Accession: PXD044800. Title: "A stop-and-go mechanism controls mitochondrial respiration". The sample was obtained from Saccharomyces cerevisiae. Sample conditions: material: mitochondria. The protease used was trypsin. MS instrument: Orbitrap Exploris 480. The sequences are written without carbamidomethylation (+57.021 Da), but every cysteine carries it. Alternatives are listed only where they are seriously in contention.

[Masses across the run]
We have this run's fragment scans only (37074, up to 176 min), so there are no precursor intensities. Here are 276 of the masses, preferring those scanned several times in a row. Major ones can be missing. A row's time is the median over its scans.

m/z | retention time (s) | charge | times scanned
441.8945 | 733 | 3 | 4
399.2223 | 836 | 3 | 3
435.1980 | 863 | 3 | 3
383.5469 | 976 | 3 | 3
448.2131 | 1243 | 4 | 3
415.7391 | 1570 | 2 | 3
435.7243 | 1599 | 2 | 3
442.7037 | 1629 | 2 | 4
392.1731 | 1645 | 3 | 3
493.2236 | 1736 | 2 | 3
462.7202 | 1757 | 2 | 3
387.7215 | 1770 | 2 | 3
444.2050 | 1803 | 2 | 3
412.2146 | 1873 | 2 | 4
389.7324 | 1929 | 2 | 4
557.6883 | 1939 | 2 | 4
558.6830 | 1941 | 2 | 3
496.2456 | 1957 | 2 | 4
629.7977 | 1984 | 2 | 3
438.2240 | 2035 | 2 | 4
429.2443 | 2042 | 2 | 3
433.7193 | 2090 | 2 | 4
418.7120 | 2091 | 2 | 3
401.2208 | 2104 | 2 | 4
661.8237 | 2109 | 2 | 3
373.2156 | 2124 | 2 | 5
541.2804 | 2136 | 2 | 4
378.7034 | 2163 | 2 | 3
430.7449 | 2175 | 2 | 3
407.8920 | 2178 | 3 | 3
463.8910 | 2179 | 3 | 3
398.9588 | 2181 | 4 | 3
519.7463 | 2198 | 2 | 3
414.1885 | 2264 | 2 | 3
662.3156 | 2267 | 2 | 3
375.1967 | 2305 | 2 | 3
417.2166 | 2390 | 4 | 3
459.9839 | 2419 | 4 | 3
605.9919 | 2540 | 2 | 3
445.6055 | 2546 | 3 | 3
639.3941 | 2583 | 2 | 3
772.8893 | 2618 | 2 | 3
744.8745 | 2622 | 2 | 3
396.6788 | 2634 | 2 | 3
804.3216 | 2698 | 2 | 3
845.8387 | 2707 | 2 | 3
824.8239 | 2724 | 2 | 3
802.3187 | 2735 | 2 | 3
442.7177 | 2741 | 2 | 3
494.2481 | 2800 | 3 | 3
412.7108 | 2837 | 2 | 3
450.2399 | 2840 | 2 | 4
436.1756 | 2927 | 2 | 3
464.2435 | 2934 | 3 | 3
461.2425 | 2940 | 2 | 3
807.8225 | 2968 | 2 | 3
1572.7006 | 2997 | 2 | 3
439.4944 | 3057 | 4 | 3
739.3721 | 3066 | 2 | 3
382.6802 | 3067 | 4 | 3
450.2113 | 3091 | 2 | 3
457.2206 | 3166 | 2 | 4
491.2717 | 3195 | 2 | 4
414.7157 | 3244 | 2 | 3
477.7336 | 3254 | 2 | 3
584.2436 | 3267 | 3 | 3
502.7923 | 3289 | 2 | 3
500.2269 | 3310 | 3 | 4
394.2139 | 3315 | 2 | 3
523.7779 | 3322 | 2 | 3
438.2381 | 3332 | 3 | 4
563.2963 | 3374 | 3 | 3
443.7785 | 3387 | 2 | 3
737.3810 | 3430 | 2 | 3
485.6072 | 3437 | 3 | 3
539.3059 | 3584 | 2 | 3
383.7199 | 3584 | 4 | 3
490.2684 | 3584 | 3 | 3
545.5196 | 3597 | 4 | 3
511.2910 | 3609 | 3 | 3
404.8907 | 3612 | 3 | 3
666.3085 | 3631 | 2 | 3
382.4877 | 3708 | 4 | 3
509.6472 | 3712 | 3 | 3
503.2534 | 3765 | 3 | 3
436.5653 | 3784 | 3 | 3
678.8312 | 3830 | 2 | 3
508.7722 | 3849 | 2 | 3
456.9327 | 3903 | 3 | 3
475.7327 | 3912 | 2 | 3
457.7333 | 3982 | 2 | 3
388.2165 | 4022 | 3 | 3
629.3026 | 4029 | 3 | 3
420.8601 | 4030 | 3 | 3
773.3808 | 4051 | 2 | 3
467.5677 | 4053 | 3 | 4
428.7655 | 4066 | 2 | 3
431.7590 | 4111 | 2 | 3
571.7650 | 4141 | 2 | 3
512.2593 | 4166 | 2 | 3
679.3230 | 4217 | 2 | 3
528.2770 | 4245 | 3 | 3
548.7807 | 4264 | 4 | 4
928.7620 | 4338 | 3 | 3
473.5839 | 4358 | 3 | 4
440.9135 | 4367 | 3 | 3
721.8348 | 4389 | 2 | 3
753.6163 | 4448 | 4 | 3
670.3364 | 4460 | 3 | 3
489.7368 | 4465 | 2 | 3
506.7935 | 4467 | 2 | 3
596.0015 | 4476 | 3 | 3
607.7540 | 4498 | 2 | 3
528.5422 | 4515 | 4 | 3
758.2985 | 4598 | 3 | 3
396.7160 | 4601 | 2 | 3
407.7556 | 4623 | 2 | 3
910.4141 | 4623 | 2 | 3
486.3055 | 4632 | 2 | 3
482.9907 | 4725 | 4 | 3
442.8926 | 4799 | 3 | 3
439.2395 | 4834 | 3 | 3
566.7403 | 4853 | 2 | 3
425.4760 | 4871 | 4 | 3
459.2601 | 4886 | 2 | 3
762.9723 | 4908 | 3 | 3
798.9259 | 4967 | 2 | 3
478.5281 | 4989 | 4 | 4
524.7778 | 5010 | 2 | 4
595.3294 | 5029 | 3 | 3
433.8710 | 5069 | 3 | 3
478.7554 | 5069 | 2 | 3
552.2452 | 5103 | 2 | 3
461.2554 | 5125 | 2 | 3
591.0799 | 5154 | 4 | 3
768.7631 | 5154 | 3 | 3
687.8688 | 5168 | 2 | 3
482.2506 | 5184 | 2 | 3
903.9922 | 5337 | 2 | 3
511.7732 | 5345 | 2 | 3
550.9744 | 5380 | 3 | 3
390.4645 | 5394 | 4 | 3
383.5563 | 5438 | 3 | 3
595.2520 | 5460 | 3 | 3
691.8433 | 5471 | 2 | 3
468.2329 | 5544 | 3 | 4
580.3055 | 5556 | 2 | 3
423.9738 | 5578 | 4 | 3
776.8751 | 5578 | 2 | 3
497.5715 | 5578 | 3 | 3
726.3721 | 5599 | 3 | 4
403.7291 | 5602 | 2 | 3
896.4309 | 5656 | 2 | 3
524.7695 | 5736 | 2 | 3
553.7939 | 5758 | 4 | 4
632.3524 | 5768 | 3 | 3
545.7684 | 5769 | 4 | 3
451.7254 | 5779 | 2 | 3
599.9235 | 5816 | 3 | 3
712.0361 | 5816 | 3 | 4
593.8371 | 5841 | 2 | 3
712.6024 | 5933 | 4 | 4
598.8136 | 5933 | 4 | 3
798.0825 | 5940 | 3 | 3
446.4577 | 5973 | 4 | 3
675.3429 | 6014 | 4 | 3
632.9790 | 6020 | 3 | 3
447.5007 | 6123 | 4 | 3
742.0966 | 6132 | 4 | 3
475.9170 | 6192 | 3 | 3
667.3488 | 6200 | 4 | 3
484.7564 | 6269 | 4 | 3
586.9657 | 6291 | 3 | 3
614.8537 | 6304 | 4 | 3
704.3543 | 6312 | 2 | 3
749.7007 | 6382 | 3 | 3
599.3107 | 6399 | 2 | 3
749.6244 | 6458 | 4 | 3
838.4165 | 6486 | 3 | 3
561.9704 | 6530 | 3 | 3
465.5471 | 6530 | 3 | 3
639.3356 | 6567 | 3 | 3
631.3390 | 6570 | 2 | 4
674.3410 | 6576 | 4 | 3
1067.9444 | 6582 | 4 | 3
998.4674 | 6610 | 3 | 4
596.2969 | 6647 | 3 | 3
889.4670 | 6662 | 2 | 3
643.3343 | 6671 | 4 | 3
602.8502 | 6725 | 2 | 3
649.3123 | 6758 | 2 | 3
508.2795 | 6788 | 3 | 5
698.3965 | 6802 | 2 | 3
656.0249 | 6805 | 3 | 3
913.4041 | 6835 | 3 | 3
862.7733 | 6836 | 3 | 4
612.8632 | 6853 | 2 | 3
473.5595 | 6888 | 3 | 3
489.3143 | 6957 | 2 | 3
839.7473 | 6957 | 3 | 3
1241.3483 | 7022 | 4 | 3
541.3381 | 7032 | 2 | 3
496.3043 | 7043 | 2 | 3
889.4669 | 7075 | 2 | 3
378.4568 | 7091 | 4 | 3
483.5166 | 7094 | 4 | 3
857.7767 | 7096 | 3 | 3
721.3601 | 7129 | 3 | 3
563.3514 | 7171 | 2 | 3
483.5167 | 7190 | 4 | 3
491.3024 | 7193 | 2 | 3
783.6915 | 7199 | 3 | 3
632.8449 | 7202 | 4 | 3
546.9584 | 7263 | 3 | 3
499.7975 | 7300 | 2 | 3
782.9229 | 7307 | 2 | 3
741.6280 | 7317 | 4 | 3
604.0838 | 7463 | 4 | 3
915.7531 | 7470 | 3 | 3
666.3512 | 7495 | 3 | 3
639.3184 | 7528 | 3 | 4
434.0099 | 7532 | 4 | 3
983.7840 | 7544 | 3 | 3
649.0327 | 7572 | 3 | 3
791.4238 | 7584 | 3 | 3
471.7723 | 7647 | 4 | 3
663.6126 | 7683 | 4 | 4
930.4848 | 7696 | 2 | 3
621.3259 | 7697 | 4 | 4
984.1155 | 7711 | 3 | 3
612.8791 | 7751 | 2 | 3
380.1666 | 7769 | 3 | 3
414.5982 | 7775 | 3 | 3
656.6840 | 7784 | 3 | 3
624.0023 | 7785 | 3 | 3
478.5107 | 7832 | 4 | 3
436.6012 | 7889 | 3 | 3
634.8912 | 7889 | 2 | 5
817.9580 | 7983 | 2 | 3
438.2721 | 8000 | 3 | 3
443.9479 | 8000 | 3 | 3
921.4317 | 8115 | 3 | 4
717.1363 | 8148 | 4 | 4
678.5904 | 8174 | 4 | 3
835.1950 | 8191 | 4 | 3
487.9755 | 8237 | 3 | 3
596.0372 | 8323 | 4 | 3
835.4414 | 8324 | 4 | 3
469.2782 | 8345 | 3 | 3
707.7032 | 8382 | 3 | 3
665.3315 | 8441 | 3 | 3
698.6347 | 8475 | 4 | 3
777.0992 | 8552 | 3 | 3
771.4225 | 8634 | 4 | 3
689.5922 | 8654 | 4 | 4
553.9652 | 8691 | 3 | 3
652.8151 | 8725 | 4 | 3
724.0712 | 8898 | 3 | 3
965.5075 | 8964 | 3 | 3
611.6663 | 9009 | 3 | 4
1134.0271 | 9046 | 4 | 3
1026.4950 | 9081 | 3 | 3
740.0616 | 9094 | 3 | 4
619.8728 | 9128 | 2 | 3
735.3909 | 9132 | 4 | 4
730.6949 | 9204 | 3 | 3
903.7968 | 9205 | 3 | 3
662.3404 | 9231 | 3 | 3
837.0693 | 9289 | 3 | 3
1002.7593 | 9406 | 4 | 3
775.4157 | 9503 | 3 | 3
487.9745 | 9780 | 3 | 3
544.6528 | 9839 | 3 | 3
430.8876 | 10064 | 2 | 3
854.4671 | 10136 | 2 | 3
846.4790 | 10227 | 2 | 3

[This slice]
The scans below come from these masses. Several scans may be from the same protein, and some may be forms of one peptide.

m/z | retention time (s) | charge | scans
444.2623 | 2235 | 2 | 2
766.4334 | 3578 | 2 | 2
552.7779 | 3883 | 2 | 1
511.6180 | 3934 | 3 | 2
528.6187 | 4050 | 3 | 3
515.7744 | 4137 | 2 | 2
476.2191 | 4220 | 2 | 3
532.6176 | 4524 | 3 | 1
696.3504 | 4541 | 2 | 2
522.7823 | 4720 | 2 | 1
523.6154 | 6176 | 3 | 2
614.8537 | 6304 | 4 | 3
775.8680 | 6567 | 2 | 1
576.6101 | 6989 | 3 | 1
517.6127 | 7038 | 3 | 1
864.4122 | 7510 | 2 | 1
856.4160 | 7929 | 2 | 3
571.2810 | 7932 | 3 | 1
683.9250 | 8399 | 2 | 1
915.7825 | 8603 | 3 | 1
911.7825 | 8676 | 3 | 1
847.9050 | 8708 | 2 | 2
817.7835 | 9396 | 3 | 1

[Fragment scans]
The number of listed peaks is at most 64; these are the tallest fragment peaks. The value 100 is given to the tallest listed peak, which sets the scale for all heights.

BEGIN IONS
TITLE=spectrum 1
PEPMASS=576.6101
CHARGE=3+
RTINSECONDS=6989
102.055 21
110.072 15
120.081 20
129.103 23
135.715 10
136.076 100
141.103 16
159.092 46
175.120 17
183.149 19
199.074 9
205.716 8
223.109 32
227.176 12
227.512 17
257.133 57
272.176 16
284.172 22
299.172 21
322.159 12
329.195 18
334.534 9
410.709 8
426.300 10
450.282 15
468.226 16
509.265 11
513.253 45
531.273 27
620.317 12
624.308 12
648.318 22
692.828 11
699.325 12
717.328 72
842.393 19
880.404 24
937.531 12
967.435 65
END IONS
Peak annotations: 175.120 y1 +R, 272.176 y2 +P, 329.195 y3 +G, 531.273 y4 +W[+15.9949], 717.328 y6 +GE, 880.404 y7 +Y, 967.435 y8 +S, 299.172 b3 +QAV, 648.318 b5 +WY, 699.325 y6-H2O, 468.226 b4-NH3, 102.055 imm E, 136.076 imm Y, 159.092 imm W
Proposed sequence: QAVWYISYGEW[+15.9949]GPR
Probability correct: 90%
Also possible: none
From: Cytochrome c oxidase subunit 5A, mitochondrial (COX5A, P00424)

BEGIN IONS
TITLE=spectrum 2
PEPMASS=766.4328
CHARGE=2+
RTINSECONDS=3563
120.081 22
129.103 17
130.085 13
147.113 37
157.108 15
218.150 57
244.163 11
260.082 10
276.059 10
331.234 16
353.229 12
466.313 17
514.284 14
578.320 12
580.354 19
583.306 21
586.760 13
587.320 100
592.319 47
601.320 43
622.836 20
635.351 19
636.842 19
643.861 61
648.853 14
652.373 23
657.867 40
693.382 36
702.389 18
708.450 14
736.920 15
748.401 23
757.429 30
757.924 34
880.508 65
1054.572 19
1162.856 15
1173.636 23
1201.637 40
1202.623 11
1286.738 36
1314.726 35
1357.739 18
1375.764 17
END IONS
Peak annotations: 147.113 y1 +K, 218.150 y2 +A, 331.234 y3 +I, 652.373 y6 +SSF, 1375.764 y13, 353.229 b3 +RPV, 466.313 b4 +L, 580.354 b5 +N, 708.450 b6 +K, 880.508 b8 +GD, 1054.572 b10 +SS, 1201.637 b11 +F, 601.320 b11++, 1314.726 b12 +I, 657.867 b12++, 693.382 b13++ +A, 129.103 y1-H2O, 130.085 y1-NH3, 635.351 y6-NH3, 1357.739 y13-H2O, 592.319 b11-H2O++, 648.853 b12-H2O++, 1173.636 a11, 757.429 precursor-H2O++, 757.924 precursor-NH3++, 120.081 imm F
Proposed sequence: RPVLNKGDSSFIAK
Probability correct: 99%
Also possible: none
From: Cytochrome c oxidase subunit 5A, mitochondrial (COX5A, P00424)

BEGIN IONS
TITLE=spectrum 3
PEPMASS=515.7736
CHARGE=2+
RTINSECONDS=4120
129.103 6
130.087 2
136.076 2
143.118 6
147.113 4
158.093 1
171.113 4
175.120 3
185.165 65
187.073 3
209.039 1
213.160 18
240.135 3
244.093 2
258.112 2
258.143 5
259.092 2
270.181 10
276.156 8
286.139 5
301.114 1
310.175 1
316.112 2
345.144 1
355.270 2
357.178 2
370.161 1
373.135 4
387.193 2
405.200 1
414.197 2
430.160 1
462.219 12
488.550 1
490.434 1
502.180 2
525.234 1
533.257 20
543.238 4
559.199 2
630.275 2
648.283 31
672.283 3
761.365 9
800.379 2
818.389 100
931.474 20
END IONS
Peak annotations: 147.113 y1 +K, 276.156 y2 +E, 405.200 y3 +E, 462.219 y4 +G, 533.257 y5 +A, 648.283 y6 +D, 761.365 y7 +I, 818.389 y8 +G, 931.474 y9 +L, 213.160 b2 +VL, 270.181 b3 +G, 129.103 y1-H2O, 130.087 y1-NH3, 258.143 y2-H2O, 630.275 y6-H2O, 800.379 y8-H2O, 185.165 a2, 143.118 int(LG-CO), 171.113 int(LG), 187.073 int(DA), 244.093 int(DAG), 259.092 int(EE), 286.139 int(GID), 316.112 int(GEE), 357.178 int(GIDA), 373.135 int(DAGE)
Proposed sequence: VLGIDAGEEK
Probability correct: 99%
Also possible: none
From: Alcohol dehydrogenase 3, mitochondrial (ADH3, P07246)

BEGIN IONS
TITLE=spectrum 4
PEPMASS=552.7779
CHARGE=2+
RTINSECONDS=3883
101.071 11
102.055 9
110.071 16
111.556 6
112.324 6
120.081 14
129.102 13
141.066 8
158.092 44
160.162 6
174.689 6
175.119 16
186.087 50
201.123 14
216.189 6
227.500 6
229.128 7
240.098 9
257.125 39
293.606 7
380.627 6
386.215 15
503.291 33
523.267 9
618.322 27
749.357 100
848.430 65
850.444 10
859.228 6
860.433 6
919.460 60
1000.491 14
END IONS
Peak annotations: 175.119 y1 +R, 503.291 y4 +LQS, 618.322 y5 +D, 749.357 y6 +M, 848.430 y7 +V, 919.460 y8 +A, 186.087 b2 +NA, 257.125 b3 +A, 240.098 b3-NH3, 158.092 a2, 229.128 a3, 101.071 imm Q
Proposed sequence: NAAVMDLQSR
Probability correct: 99%
Also possible: none
From: Cytochrome c oxidase subunit 5A, mitochondrial (COX5A, P00424)

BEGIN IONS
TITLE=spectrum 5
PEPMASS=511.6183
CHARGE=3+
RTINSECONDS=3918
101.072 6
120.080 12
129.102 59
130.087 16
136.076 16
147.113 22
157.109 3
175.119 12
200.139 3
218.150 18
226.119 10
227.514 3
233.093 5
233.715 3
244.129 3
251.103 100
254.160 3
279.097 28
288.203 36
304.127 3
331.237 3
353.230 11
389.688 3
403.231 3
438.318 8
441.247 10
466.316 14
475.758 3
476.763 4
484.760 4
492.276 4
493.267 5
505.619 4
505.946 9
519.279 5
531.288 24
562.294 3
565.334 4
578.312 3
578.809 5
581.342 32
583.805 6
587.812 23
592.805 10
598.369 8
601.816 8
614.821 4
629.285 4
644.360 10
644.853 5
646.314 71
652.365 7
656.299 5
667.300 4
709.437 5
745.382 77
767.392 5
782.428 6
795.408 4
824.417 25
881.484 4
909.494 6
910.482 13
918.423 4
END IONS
Against scan 2, this peptide measures about 0.98 Da heavier. Recurring here: scan 2's b3, b4, y1, y2, y3 and y6. Moved by the same mass, divided by the ion's charge: that scan's b5 to 581.342, b6 to 709.437, b8 to 881.484, b11++ to 601.816.
Peak annotations: 147.113 y1 +K, 218.150 y2 +A, 331.237 y3 +I, 565.334 y5 +SF, 652.365 y6 +S, 767.392 y7 +D, 824.417 y8 +G, 476.763 y9++ +K, 254.160 b2 +RP, 353.230 b3 +V, 466.316 b4 +L, 581.342 b5 +N[+0.9840], 709.437 b6 +K, 881.484 b8 +GD, 441.247 b8++, 484.760 b9++ +S, 601.816 b11++ +SF, 129.102 y1-H2O, 130.087 y1-NH3, 200.139 y2-H2O, 475.758 b9-H2O++, 519.279 b10-H2O++, 592.805 b11-H2O++, 438.318 a4, 505.619 precursor-H2O+++, 505.946 precursor-NH3+++, 120.080 imm F
Proposed sequence: RPVLN[+0.9840]KGDSSFIAK
Probability correct: 99%
Also possible: none
From: Cytochrome c oxidase subunit 5A, mitochondrial (COX5A, P00424)

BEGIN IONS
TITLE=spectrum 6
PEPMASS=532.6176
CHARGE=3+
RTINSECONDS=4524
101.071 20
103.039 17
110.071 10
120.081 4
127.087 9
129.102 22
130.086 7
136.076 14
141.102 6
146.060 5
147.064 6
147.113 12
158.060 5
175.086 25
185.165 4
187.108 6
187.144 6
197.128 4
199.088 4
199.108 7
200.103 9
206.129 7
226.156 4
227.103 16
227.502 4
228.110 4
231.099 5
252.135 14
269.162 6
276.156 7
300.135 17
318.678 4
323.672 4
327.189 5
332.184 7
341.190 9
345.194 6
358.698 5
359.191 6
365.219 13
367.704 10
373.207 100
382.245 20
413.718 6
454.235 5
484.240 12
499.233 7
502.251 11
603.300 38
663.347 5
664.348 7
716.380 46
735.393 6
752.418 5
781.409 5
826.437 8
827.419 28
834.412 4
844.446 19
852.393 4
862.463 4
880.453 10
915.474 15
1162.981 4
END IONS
Peak annotations: 147.113 y1 +K, 276.156 y2 +E, 373.207 y3 +P, 187.108 y3++, 502.251 y4 +E, 603.300 y5 +T, 716.380 y6 +L, 358.698 y6++, 844.446 y7 +Q, 915.474 y8 +A, 341.190 b5++, 752.418 b6 +A, 880.453 b7 +Q, 129.102 y1-H2O, 130.086 y1-NH3, 484.240 y4-H2O, 826.437 y7-H2O, 827.419 y7-NH3, 413.718 y7-H2O++, 664.348 b5-NH3, 332.184 b5-H2O++, 735.393 b6-NH3, 367.704 b6-H2O++, 862.463 b7-H2O, 101.071 a1, 199.108 int(EP-CO), 200.103 int(AQ), 227.103 int(EP), 231.099 int(TE)
Proposed sequence: QK[+27.9949]LPWAQLTEPEK
Probability correct: 50%
Also possible: [+27.9949]-QKLPWAQLTEPEK, probability 25%; anything else, probability 25%
The peaks do not settle the modification site.
From: Cytochrome c oxidase subunit 5A, mitochondrial (COX5A, P00424), if the peptide is right

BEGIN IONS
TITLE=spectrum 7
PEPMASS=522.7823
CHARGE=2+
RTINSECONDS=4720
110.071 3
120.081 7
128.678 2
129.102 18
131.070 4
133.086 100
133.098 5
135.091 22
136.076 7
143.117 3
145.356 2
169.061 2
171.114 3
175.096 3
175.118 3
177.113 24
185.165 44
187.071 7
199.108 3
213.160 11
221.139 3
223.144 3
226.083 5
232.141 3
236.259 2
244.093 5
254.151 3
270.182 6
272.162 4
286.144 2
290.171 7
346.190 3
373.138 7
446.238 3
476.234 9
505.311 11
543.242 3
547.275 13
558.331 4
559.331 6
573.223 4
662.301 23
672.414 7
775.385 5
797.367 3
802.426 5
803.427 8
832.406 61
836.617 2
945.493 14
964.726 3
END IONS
Relative to scan 3, the neutral mass is about 14.02 Da heavier. Shared peaks include scan 3's b2 and b3. Moved by the same mass: scan 3's y2 to 290.171, y4 to 476.234, y5 to 547.275, y6 to 662.301, y7 to 775.385.
Peak annotations: 290.171 y2 +E[+14.0157]K, 476.234 y4 +GE, 547.275 y5 +A, 662.301 y6 +D, 775.385 y7 +I, 832.406 y8 +G, 945.493 y9 +L, 213.160 b2 +VL, 270.182 b3 +G, 129.102 y1-H2O, 272.162 y2-H2O, 185.165 a2, 244.093 int(DAG), 373.138 int(DAGE)
Proposed sequence: VLGIDAGEE[+14.0157]K
Probability correct: 90%
Also possible: none
From: Alcohol dehydrogenase 3, mitochondrial (ADH3, P07246)

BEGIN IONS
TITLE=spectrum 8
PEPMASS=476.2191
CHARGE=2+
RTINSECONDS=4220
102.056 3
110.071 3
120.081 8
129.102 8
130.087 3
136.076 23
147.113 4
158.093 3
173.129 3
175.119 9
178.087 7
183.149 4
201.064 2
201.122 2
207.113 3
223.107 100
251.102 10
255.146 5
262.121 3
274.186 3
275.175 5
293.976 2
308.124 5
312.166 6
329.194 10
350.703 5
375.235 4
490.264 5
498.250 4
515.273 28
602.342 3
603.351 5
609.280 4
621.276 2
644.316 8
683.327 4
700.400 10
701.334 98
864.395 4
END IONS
Peak annotations: 175.119 y1 +R, 329.194 y3 +GP, 515.273 y4 +W, 644.316 y5 +E, 701.334 y6 +G, 864.395 y7 +Y, 251.102 b2 +SY, 308.124 b3 +G, 158.093 y1-NH3, 255.146 y2-NH3, 312.166 y3-NH3, 498.250 y4-NH3, 683.327 y6-H2O, 223.107 a2, 102.056 imm E, 136.076 imm Y
Proposed sequence: SYGEWGPR
Probability correct: 99%
Also possible: none
From: Cytochrome c oxidase subunit 5A, mitochondrial (COX5A, P00424) (or a close relative)

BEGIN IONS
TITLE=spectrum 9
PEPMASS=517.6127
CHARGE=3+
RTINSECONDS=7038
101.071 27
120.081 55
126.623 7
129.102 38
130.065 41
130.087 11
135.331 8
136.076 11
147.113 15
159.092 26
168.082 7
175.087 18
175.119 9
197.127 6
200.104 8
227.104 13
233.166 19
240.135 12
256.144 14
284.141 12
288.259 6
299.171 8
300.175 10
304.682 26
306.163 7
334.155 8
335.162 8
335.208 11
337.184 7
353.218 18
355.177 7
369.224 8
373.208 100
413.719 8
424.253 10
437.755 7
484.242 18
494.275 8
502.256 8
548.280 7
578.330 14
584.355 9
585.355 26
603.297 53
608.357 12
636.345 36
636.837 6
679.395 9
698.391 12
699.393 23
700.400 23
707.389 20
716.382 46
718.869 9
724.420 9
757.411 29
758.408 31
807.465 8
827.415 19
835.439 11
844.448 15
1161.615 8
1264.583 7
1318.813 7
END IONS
Peak annotations: 147.113 y1 +K, 373.208 y3 +PE, 502.256 y4 +E, 603.297 y5 +T, 716.382 y6 +L, 844.448 y7 +Q, 240.135 b2 +[-17.0265]-QK, 353.218 b3 +L, 636.345 b5 +PW, 707.389 b6 +A, 835.439 b7 +Q, 129.102 y1-H2O, 130.087 y1-NH3, 484.242 y4-H2O, 827.415 y7-NH3, 413.719 y7-H2O++, 335.208 b3-H2O, 608.357 a5, 679.395 a6, 355.177 int(PWA), 101.071 imm Q, 159.092 imm W
Proposed sequence: [-17.0265]-QKLPWAQLTEPEK
Probability correct: 99%
Also possible: none
From: Cytochrome c oxidase subunit 5A, mitochondrial (COX5A, P00424)

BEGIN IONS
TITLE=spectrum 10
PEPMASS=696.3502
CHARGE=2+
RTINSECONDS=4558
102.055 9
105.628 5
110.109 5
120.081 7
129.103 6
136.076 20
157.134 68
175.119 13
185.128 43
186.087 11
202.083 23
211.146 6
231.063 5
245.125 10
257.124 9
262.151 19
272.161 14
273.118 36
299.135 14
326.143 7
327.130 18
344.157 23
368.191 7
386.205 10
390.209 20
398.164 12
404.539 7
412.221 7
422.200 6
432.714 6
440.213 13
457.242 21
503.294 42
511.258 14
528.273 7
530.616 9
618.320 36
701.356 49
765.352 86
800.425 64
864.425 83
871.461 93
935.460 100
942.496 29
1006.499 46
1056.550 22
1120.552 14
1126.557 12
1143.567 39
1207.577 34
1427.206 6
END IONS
Against scan 4, the neutral mass is about 287.14 Da heavier. The peaks in common include that scan's y1, y4 and y5.
Peak annotations: 175.119 y1 +R, 262.151 y2 +S, 390.209 y3 +Q, 503.294 y4 +L, 618.320 y5 +D, 765.352 y6 +M[+15.9949], 864.425 y7 +V, 432.714 y7++, 935.460 y8 +A, 1006.499 y9 +A, 1120.552 y10 +N, 1207.577 y11 +S, 185.128 b2 +AL, 272.161 b3 +S, 386.205 b4 +N, 457.242 b5 +A, 528.273 b6 +A, 245.125 y2-NH3, 701.356 y6-CH4SO, 800.425 y7-CH4SO, 871.461 y8-CH4SO, 942.496 y9-CH4SO, 1056.550 y10-CH4SO, 368.191 b4-H2O, 440.213 b5-NH3, 511.258 b6-NH3, 157.134 a2, 186.087 int(NA), 202.083 int(SN), 257.124 int(NAA), 273.118 int(SNA), 344.157 int(SNAA)
Proposed sequence: ALSNAAVM[+15.9949]DLQSR
Probability correct: 99%
Also possible: none
From: Cytochrome c oxidase subunit 5A, mitochondrial (COX5A, P00424)

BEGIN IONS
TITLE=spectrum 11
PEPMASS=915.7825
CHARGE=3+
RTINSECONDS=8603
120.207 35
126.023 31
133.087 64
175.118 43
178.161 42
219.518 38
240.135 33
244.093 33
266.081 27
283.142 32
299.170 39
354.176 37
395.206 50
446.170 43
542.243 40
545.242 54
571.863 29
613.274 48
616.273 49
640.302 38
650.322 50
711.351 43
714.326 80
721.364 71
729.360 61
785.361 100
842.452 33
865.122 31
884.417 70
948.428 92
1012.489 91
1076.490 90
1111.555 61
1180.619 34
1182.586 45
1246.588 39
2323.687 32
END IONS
Peak annotations: 175.118 y1 +R, 395.206 y3 +GY, 542.243 y4 +M[+15.9949], 613.274 y5 +A, 714.326 y6 +T, 785.361 y7 +A, 948.428 y8 +Y, 1076.490 y9 +Q, 1246.588 y11 +AV, 244.093 b3 +AGD, 446.170 b4 +W[+15.9949], 545.242 b5 +V, 616.273 b6 +A, 729.360 b7 +I, 721.364 y7-CH4SO, 1012.489 y9-CH4SO, 1111.555 y10-CH4SO, 711.351 b7-H2O, 299.170 int(AVQ)
Proposed sequence: AGDW[+15.9949]VAISGAAGGLGSLAVQYATAM[+15.9949]GYR
Probability correct: 90%
Also possible: none
From: Alcohol dehydrogenase 3, mitochondrial (ADH3, P07246)

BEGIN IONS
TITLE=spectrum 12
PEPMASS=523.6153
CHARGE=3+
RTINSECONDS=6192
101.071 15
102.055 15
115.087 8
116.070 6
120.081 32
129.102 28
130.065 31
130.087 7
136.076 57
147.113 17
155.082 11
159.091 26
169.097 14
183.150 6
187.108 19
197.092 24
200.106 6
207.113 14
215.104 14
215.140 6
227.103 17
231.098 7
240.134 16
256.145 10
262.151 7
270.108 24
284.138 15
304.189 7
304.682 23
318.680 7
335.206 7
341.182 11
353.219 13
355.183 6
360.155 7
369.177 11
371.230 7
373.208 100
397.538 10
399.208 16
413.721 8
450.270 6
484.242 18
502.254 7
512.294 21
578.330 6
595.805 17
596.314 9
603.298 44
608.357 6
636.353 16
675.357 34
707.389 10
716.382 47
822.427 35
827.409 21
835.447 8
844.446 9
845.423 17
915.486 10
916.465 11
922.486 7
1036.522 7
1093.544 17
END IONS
Relative to scan 9, this peptide measures about 18.01 Da heavier. The peaks in common include that scan's y1, y3, y4, y5, y6 and y7. Shifted by that mass: scan 9's b3 to 371.230.
Peak annotations: 147.113 y1 +K, 373.208 y3 +PE, 187.108 y3++, 502.254 y4 +E, 603.298 y5 +T, 716.382 y6 +L, 844.446 y7 +Q, 915.486 y8 +A, 371.230 b3 +Q[+0.9840]KL, 129.102 y1-H2O, 130.087 y1-NH3, 484.242 y4-H2O, 827.409 y7-NH3, 413.721 y7-H2O++, 240.134 b2-H2O, 353.219 b3-H2O, 450.270 b4-H2O, 636.353 b5-H2O, 318.680 b5-H2O++, 707.389 b6-H2O, 835.447 b7-H2O, 102.055 a1, 215.140 int(LT), 227.103 int(EP), 231.098 int(TE), 256.145 int(PW-CO), 284.138 int(PW), 101.071 imm Q, 159.091 imm W
Proposed sequence: Q[+0.9840]KLPWAQLTEPEK
Probability correct: 98%
Also possible: none
From: Cytochrome c oxidase subunit 5A, mitochondrial (COX5A, P00424)

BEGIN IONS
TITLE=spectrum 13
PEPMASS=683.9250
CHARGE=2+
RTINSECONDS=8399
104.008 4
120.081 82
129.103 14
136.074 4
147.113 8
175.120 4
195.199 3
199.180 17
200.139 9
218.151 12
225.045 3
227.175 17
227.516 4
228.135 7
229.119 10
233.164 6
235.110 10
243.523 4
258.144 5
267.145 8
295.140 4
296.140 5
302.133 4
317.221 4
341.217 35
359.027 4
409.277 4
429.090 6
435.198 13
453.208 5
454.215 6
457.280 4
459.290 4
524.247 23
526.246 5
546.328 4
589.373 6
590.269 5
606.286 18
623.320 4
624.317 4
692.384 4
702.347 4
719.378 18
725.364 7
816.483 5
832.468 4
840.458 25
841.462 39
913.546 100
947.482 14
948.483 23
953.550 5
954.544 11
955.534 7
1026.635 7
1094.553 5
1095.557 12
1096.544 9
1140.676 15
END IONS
Peak annotations: 175.120 y1 +R, 589.373 y5, 816.483 y7 +NI, 913.546 y8 +P, 457.280 y8++, 1026.635 y9 +I, 1140.676 y10 +N, 227.175 b2 +LL, 341.217 b3 +N, 199.180 a2
Proposed sequence: LLNIPNILTLSR
Probability correct: 99%
Also possible: none
From: Cardiolipin synthase (CMP-forming) (CRD1, Q07560)

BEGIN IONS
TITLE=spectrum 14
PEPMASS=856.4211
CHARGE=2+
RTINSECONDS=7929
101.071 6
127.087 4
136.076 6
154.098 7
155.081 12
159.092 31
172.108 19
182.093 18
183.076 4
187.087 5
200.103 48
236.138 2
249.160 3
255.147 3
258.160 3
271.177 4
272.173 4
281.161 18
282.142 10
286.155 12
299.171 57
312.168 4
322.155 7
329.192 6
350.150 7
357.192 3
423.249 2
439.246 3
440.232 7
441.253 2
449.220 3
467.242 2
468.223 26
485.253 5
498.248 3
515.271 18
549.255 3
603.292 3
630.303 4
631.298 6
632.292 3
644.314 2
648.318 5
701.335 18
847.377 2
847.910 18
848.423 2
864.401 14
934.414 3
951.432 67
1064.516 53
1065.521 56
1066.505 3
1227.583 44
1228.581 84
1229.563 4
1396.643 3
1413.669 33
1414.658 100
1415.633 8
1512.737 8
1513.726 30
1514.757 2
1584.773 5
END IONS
Compared with scan 1, the neutral mass is about 15.98 Da lighter. Shared peaks include scan 1's b3, b5, y2 and y3. Shifted by that mass: that scan's y6 to 701.335.
Peak annotations: 272.173 y2 +PR, 329.192 y3 +G, 515.271 y4 +W, 644.314 y5 +E, 701.335 y6 +G, 864.401 y7 +Y, 951.432 y8 +S, 1064.516 y9 +I, 1227.583 y10 +Y, 1413.669 y11 +W, 1512.737 y12 +V, 200.103 b2 +QA, 299.171 b3 +V, 485.253 b4 +W, 648.318 b5 +Y, 848.423 b7 +IS, 255.147 y2-NH3, 312.168 y3-NH3, 498.248 y4-NH3, 847.377 y7-NH3, 934.414 y8-NH3, 1396.643 y11-NH3, 182.093 b2-H2O, 183.076 b2-NH3, 281.161 b3-H2O, 282.142 b3-NH3, 467.242 b4-H2O, 468.223 b4-NH3, 630.303 b5-H2O, 631.298 b5-NH3, 101.071 a1, 172.108 a2, 271.177 a3, 847.910 precursor-NH3++, 127.087 int(GP-CO), 155.081 int(GP), 258.160 int(VW-CO), 286.155 int(VW), 322.155 int(WY-CO), 350.150 int(WY), 357.192 int(AVW), 449.220 int(VWY), 136.076 imm Y, 159.092 imm W, 1065.521 y9 13C
Proposed sequence: QAVWYISYGEWGPR
Probability correct: 90%
Also possible: none
From: Cytochrome c oxidase subunit 5A, mitochondrial (COX5A, P00424)

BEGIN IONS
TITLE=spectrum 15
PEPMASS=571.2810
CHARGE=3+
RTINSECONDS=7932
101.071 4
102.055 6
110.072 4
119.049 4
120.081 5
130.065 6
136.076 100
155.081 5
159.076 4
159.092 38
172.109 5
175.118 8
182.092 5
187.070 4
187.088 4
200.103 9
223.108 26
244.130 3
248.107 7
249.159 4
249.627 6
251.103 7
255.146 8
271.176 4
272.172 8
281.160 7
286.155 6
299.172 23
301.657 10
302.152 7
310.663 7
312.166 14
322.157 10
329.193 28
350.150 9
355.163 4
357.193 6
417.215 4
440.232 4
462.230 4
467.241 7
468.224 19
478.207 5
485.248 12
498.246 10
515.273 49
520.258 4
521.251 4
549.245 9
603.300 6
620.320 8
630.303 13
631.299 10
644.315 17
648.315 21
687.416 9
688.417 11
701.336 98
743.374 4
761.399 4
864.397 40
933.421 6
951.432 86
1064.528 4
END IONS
The same neutral mass as scan 14, in a different charge state and at about the same time. The peaks in common include scan 14's b5, y2, y3, y4, y5, y6, y7 and y8.
Peak annotations: 175.118 y1 +R, 272.172 y2 +P, 329.193 y3 +G, 515.273 y4 +W, 644.315 y5 +E, 701.336 y6 +G, 864.397 y7 +Y, 951.432 y8 +S, 200.103 b2 +QA, 299.172 b3 +V, 485.248 b4 +W, 648.315 b5 +Y, 761.399 b6 +I, 255.146 y2-NH3, 312.166 y3-NH3, 498.246 y4-NH3, 249.627 y4-NH3++, 933.421 y8-H2O, 182.092 b2-H2O, 281.160 b3-H2O, 467.241 b4-H2O, 468.224 b4-NH3, 630.303 b5-H2O, 101.071 a1, 172.109 a2, 271.176 a3, 620.320 a5, 155.081 int(GP), 159.076 int(GE-CO), 187.070 int(GE), 223.108 int(SY-CO), 251.103 int(SY), 286.155 int(VW), 322.157 int(WY-CO), 350.150 int(WY), 357.193 int(AVW), 520.258 int(AVWY), 102.055 imm E, 136.076 imm Y, 159.092 imm W
Proposed sequence: QAVWYISYGEWGPR
Probability correct: 99%
Also possible: none
From: Cytochrome c oxidase subunit 5A, mitochondrial (COX5A, P00424)

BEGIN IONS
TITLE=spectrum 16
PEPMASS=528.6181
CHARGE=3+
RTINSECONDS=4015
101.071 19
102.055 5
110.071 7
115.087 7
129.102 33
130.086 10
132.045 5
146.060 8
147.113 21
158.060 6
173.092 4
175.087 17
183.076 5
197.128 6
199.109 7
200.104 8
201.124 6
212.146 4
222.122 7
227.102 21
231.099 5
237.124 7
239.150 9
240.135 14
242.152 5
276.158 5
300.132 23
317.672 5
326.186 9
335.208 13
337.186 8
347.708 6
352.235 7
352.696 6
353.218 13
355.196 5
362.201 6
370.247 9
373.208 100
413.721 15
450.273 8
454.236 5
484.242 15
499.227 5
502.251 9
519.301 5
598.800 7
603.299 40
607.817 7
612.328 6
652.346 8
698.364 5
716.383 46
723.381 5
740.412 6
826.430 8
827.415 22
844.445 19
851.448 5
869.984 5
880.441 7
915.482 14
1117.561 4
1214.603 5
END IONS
Relative to scan 12, this peptide measures about 15.01 Da heavier. Shared peaks include scan 12's y1, y3, y4, y5, y6, y7 and y8.
Peak annotations: 147.113 y1 +K, 276.158 y2 +E, 373.208 y3 +P, 502.251 y4 +E, 603.299 y5 +T, 716.383 y6 +L, 844.445 y7 +Q, 915.482 y8 +A, 1117.561 y9 +W[+15.9949], 1214.603 y10 +P, 607.817 y10++, 370.247 b3 +QKL, 740.412 b6 +PW[+15.9949]A, 129.102 y1-H2O, 130.086 y1-NH3, 355.196 y3-H2O, 484.242 y4-H2O, 698.364 y6-H2O, 826.430 y7-H2O, 827.415 y7-NH3, 413.721 y7-H2O++, 598.800 y10-H2O++, 239.150 b2-H2O, 240.135 b2-NH3, 352.235 b3-H2O, 353.218 b3-NH3, 450.273 b4-NH3, 652.346 b5-NH3, 326.186 b5-H2O++, 723.381 b6-NH3, 362.201 b6-NH3++, 851.448 b7-NH3, 101.071 a1, 199.109 int(EP-CO), 200.104 int(AQ), 227.102 int(EP), 231.099 int(TE), 242.152 int(QL), 102.055 imm E
Proposed sequence: QKLPW[+15.9949]AQLTEPEK
Probability correct: 75%
Also possible: anything else, probability 25%
From: Cytochrome c oxidase subunit 5A, mitochondrial (COX5A, P00424), if the peptide is right

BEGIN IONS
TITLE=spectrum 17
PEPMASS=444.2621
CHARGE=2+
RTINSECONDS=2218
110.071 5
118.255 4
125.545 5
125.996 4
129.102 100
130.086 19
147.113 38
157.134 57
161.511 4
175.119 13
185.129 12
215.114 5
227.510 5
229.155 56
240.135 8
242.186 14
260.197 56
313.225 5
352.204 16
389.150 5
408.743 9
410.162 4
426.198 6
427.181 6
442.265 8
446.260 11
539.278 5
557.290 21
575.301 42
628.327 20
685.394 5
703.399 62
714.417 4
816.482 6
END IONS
Peak annotations: 147.113 y1 +K, 260.197 y2 +L, 446.260 y4 +AD, 575.301 y5 +E, 703.399 y6 +K, 352.204 y6++, 816.482 y7 +L, 408.743 y7++, 185.129 b2 +AL, 313.225 b3 +K, 442.265 b4 +E, 628.327 b6 +AD, 129.102 y1-H2O, 130.086 y1-NH3, 242.186 y2-H2O, 557.290 y5-H2O, 685.394 y6-H2O, 157.134 a2
Proposed sequence: ALKEADLK
Probability correct: 99%
Also possible: none
From: Alcohol dehydrogenase 3, mitochondrial (ADH3, P07246)

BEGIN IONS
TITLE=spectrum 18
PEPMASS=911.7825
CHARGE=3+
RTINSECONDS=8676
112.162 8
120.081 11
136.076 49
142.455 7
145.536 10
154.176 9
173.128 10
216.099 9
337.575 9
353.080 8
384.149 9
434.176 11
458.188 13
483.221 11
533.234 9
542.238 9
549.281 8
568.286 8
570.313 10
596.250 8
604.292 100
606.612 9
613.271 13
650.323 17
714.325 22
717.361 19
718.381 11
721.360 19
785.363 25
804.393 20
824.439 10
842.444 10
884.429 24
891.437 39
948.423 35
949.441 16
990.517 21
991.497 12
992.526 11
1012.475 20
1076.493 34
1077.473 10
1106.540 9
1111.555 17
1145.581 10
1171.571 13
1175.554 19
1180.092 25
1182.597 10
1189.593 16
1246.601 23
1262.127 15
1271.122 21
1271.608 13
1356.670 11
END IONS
Peak annotations: 542.238 y4, 613.271 y5 +A, 714.325 y6 +T, 785.363 y7 +A, 948.423 y8 +Y, 1076.493 y9 +Q, 1175.554 y10 +V, 1246.601 y11 +A, 533.234 b5, 717.361 b7 +AI, 804.393 b8 +S, 549.281 y5-CH4SO, 596.250 y5-NH3, 650.323 y6-CH4SO, 721.360 y7-CH4SO, 884.429 y8-CH4SO, 1111.555 y10-CH4SO, 1182.597 y11-CH4SO, 1356.670 b16-H2O, 216.099 a3, 136.076 imm Y
Proposed sequence: AGDW[+3.9949]VAISGAAGGLGSLAVQYATAM[+15.9949]GYR
Probability correct: 35%
Also possible: anything else, probability 65%
From: Alcohol dehydrogenase 3, mitochondrial (ADH3, P07246), if the peptide is right

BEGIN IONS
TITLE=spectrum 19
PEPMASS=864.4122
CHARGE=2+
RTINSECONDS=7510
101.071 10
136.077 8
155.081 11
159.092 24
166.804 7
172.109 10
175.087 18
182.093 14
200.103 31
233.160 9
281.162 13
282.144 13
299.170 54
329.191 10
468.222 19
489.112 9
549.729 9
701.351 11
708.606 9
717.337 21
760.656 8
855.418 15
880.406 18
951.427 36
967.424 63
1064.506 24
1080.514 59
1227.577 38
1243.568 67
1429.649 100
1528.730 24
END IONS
The same neutral mass as scan 1, at another charge, but 9 min later. The peaks in common include that scan's b3, y3, y6, y7 and y8.
Peak annotations: 329.191 y3 +GPR, 717.337 y6 +GEW[+15.9949], 880.406 y7 +Y, 967.424 y8 +S, 1080.514 y9 +I, 1243.568 y10 +Y, 1429.649 y11 +W, 1528.730 y12 +V, 200.103 b2 +QA, 299.170 b3 +V, 182.093 b2-H2O, 281.162 b3-H2O, 282.144 b3-NH3, 468.222 b4-NH3, 101.071 a1, 172.109 a2, 855.418 precursor-H2O++, 155.081 int(GP), 136.077 imm Y, 159.092 imm W
Proposed sequence: QAVWYISYGEW[+15.9949]GPR
Probability correct: 70%
Also possible: anything else, probability 30%
From: Cytochrome c oxidase subunit 5A, mitochondrial (COX5A, P00424), if the peptide is right

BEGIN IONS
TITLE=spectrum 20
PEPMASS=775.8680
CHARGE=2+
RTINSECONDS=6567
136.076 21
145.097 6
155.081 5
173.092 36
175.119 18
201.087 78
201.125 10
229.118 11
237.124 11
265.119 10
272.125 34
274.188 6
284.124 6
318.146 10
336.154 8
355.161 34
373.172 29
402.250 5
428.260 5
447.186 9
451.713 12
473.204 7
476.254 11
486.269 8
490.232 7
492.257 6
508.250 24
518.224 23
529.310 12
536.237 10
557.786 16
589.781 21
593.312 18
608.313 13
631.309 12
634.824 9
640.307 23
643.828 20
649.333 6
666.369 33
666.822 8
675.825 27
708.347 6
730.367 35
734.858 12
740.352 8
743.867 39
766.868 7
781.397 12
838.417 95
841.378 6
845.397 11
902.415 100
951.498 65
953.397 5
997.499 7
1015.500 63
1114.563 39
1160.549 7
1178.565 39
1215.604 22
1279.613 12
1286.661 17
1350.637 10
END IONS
Peak annotations: 175.119 y1 +R, 274.188 y2 +V, 492.257 y4 +M[+15.9949]A, 593.312 y5 +T, 730.367 y6 +H, 845.397 y7 +D, 902.415 y8 +G, 451.713 y8++, 1015.500 y9 +L, 508.250 y9++, 1178.565 y10 +Y, 589.781 y10++, 1279.613 y11 +T, 640.307 y11++, 1350.637 y12 +A, 675.825 y12++, 740.352 y13++ +E, 201.087 b2 +AE, 272.125 b3 +A, 373.172 b4 +T, 536.237 b5 +Y, 428.260 y4-CH4SO, 529.310 y5-CH4SO, 666.369 y6-CH4SO, 781.397 y7-CH4SO, 838.417 y8-CH4SO, 951.498 y9-CH4SO, 997.499 y9-H2O, 476.254 y9-CH4SO++, 1114.563 y10-CH4SO, 1160.549 y10-H2O, 557.786 y10-CH4SO++, 608.313 y11-CH4SO++, 643.828 y12-CH4SO++, 666.822 y12-H2O++, 708.347 y13-CH4SO++, 355.161 b4-H2O, 518.224 b5-H2O, 631.309 b6-H2O, 173.092 a2, 743.867 precursor-CH4SO++, 766.868 precursor-H2O++, 237.124 int(TY-CO), 265.119 int(TY), 318.146 int(M[+15.9949]AV), 336.154 int(ATY), 136.076 imm Y
Proposed sequence: AEATYLGDHTM[+15.9949]AVR
Probability correct: 99%
Also possible: none
From: Cytochrome c oxidase subunit 3 (COX3, P00420)

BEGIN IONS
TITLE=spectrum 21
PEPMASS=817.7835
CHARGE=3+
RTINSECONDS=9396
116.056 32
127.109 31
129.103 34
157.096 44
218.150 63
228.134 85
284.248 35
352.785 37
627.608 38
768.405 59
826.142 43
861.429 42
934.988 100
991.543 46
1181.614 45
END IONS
Peak annotations: 218.150 y2 +AK, 768.405 y15++, 934.988 y18++ +FSV, 157.096 b2 +GV, 228.134 b3 +A, 129.103 a2
Proposed sequence: GVAAGLLFSVGLFAVVRM[+15.9949]AGGQDAK at M+1
Probability correct: 90%
Also possible: none
From: Cytochrome c oxidase subunit 5A, mitochondrial (COX5A, P00424)

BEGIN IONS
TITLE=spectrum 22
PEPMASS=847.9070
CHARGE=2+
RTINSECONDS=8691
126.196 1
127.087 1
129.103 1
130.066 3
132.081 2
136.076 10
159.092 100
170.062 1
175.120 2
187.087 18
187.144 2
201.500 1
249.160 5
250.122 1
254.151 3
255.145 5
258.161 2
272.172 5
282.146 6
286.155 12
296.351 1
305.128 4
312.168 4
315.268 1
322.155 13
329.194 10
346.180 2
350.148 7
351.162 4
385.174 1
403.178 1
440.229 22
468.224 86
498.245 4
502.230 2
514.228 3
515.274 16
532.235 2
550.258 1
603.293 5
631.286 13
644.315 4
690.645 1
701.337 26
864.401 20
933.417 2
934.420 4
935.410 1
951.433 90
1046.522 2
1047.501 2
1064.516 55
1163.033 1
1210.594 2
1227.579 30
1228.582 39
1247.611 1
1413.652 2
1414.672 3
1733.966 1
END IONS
Against scan 15, this peptide measures about 17.02 Da lighter. Shared peaks include that scan's y1, y2, y3, y4, y5, y6, y7 and y8. Moved by the same mass: scan 15's b3 to 282.146, b4 to 468.224, b5 to 631.286.
Peak annotations: 175.120 y1 +R, 272.172 y2 +P, 329.194 y3 +G, 515.274 y4 +W, 644.315 y5 +E, 701.337 y6 +G, 864.401 y7 +Y, 951.433 y8 +S, 1064.516 y9 +I, 1227.579 y10 +Y, 1413.652 y11 +W, 282.146 b3 +[-17.0265]-QAV, 468.224 b4 +W, 631.286 b5 +Y, 255.145 y2-NH3, 312.168 y3-NH3, 498.245 y4-NH3, 933.417 y8-H2O, 254.151 a3, 440.229 a4, 603.293 a5, 258.161 int(VW-CO), 286.155 int(VW), 322.155 int(WY-CO), 350.148 int(WY), 136.076 imm Y, 159.092 imm W, 1228.582 y10 13C
Proposed sequence: [-17.0265]-QAVWYISYGEWGPR
Probability correct: 90%
Also possible: none
From: Cytochrome c oxidase subunit 5A, mitochondrial (COX5A, P00424)

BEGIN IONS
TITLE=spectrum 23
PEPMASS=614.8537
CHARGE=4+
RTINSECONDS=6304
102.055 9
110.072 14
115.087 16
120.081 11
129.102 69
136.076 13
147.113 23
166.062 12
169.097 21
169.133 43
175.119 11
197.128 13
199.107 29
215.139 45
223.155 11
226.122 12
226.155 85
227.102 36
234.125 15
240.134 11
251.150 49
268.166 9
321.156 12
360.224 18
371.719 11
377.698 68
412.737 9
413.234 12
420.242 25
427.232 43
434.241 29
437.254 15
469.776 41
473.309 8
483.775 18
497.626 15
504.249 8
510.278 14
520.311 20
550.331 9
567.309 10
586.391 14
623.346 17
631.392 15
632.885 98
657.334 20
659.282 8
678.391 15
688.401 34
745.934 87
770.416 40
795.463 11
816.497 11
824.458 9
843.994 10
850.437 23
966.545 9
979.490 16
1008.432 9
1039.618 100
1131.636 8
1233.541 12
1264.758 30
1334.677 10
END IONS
Peak annotations: 147.113 y1 +K, 360.224 y3 +NV, 473.309 y4 +I, 586.391 y5 +L, 1039.618 y9, 520.311 y9++, 1264.758 y11 +PK, 632.885 y11++, 745.934 y13++ +PE, 497.626 y13+++, 795.463 y14++ +V, 843.994 y15++ +P, 251.150 b2 +LH, 657.334 b5 +YKD, 770.416 b6 +I, 434.241 b7++ +P, 966.545 b8 +V, 483.775 b8++, 129.102 y1-H2O, 688.401 y12-H2O++, 850.437 b7-NH3, 223.155 a2, 169.133 int(PV-CO), 197.128 int(PV), 199.107 int(PE-CO), 226.155 int(PK), 227.102 int(PE), 437.254 int(PKPN), 102.055 imm E, 110.072 imm H, 136.076 imm Y
Proposed sequence: LHYKDIPVPEPKPNEILINVK
Probability correct: 99%
Also possible: none
From: Alcohol dehydrogenase 3, mitochondrial (ADH3, P07246)

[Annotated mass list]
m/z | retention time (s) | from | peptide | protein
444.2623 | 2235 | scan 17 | ALKEADLK | ADH3
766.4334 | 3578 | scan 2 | RPVLNKGDSSFIAK | COX5A
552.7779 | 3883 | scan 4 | NAAVMDLQSR | COX5A
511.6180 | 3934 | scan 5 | RPVLN[+0.9840]KGDSSFIAK | COX5A
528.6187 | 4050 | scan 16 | QKLPW[+15.9949]AQLTEPEK (uncertain) | COX5A, if the peptide is right
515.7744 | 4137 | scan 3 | VLGIDAGEEK | ADH3
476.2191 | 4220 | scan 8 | SYGEWGPR | COX5A (or a close relative)
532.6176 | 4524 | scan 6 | QK[+27.9949]LPWAQLTEPEK (uncertain) | COX5A, if the peptide is right
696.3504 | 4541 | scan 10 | ALSNAAVM[+15.9949]DLQSR | COX5A
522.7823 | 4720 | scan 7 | VLGIDAGEE[+14.0157]K | ADH3
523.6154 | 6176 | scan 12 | Q[+0.9840]KLPWAQLTEPEK | COX5A
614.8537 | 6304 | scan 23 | LHYKDIPVPEPKPNEILINVK | ADH3
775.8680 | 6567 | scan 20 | AEATYLGDHTM[+15.9949]AVR | COX3
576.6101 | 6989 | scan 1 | QAVWYISYGEW[+15.9949]GPR | COX5A
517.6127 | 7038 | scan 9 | [-17.0265]-QKLPWAQLTEPEK | COX5A
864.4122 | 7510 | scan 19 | QAVWYISYGEW[+15.9949]GPR (uncertain) | COX5A, if the peptide is right
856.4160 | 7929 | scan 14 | QAVWYISYGEWGPR | COX5A
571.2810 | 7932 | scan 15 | QAVWYISYGEWGPR | COX5A
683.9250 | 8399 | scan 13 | LLNIPNILTLSR | CRD1
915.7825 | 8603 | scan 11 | AGDW[+15.9949]VAISGAAGGLGSLAVQYATAM[+15.9949]GYR | ADH3
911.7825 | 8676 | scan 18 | AGDW[+3.9949]VAISGAAGGLGSLAVQYATAM[+15.9949]GYR (only a guess) | ADH3, if the peptide is right
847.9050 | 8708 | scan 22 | [-17.0265]-QAVWYISYGEWGPR | COX5A
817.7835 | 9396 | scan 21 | GVAAGLLFSVGLFAVVRM[+15.9949]AGGQDAK at M+1 | COX5A

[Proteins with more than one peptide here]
- Scans 1, 2, 4, 5, 8, 9, 10, 12, 14, 15, 21 and 22: 7 peptides of Cytochrome c oxidase subunit 5A, mitochondrial (COX5A, P00424). These scans cover residues 25-37 and 57-122 of its 153 residues. 1 of the peptides could also come from a close relative. Scans 6, 16 and 19 may belong here too.
- Scans 3, 7, 11, 17 and 23: 4 peptides of Alcohol dehydrogenase 3, mitochondrial (ADH3, P07246). These scans cover residues 46-66 and 189-234 of its 375 residues. Scan 18 may belong here too.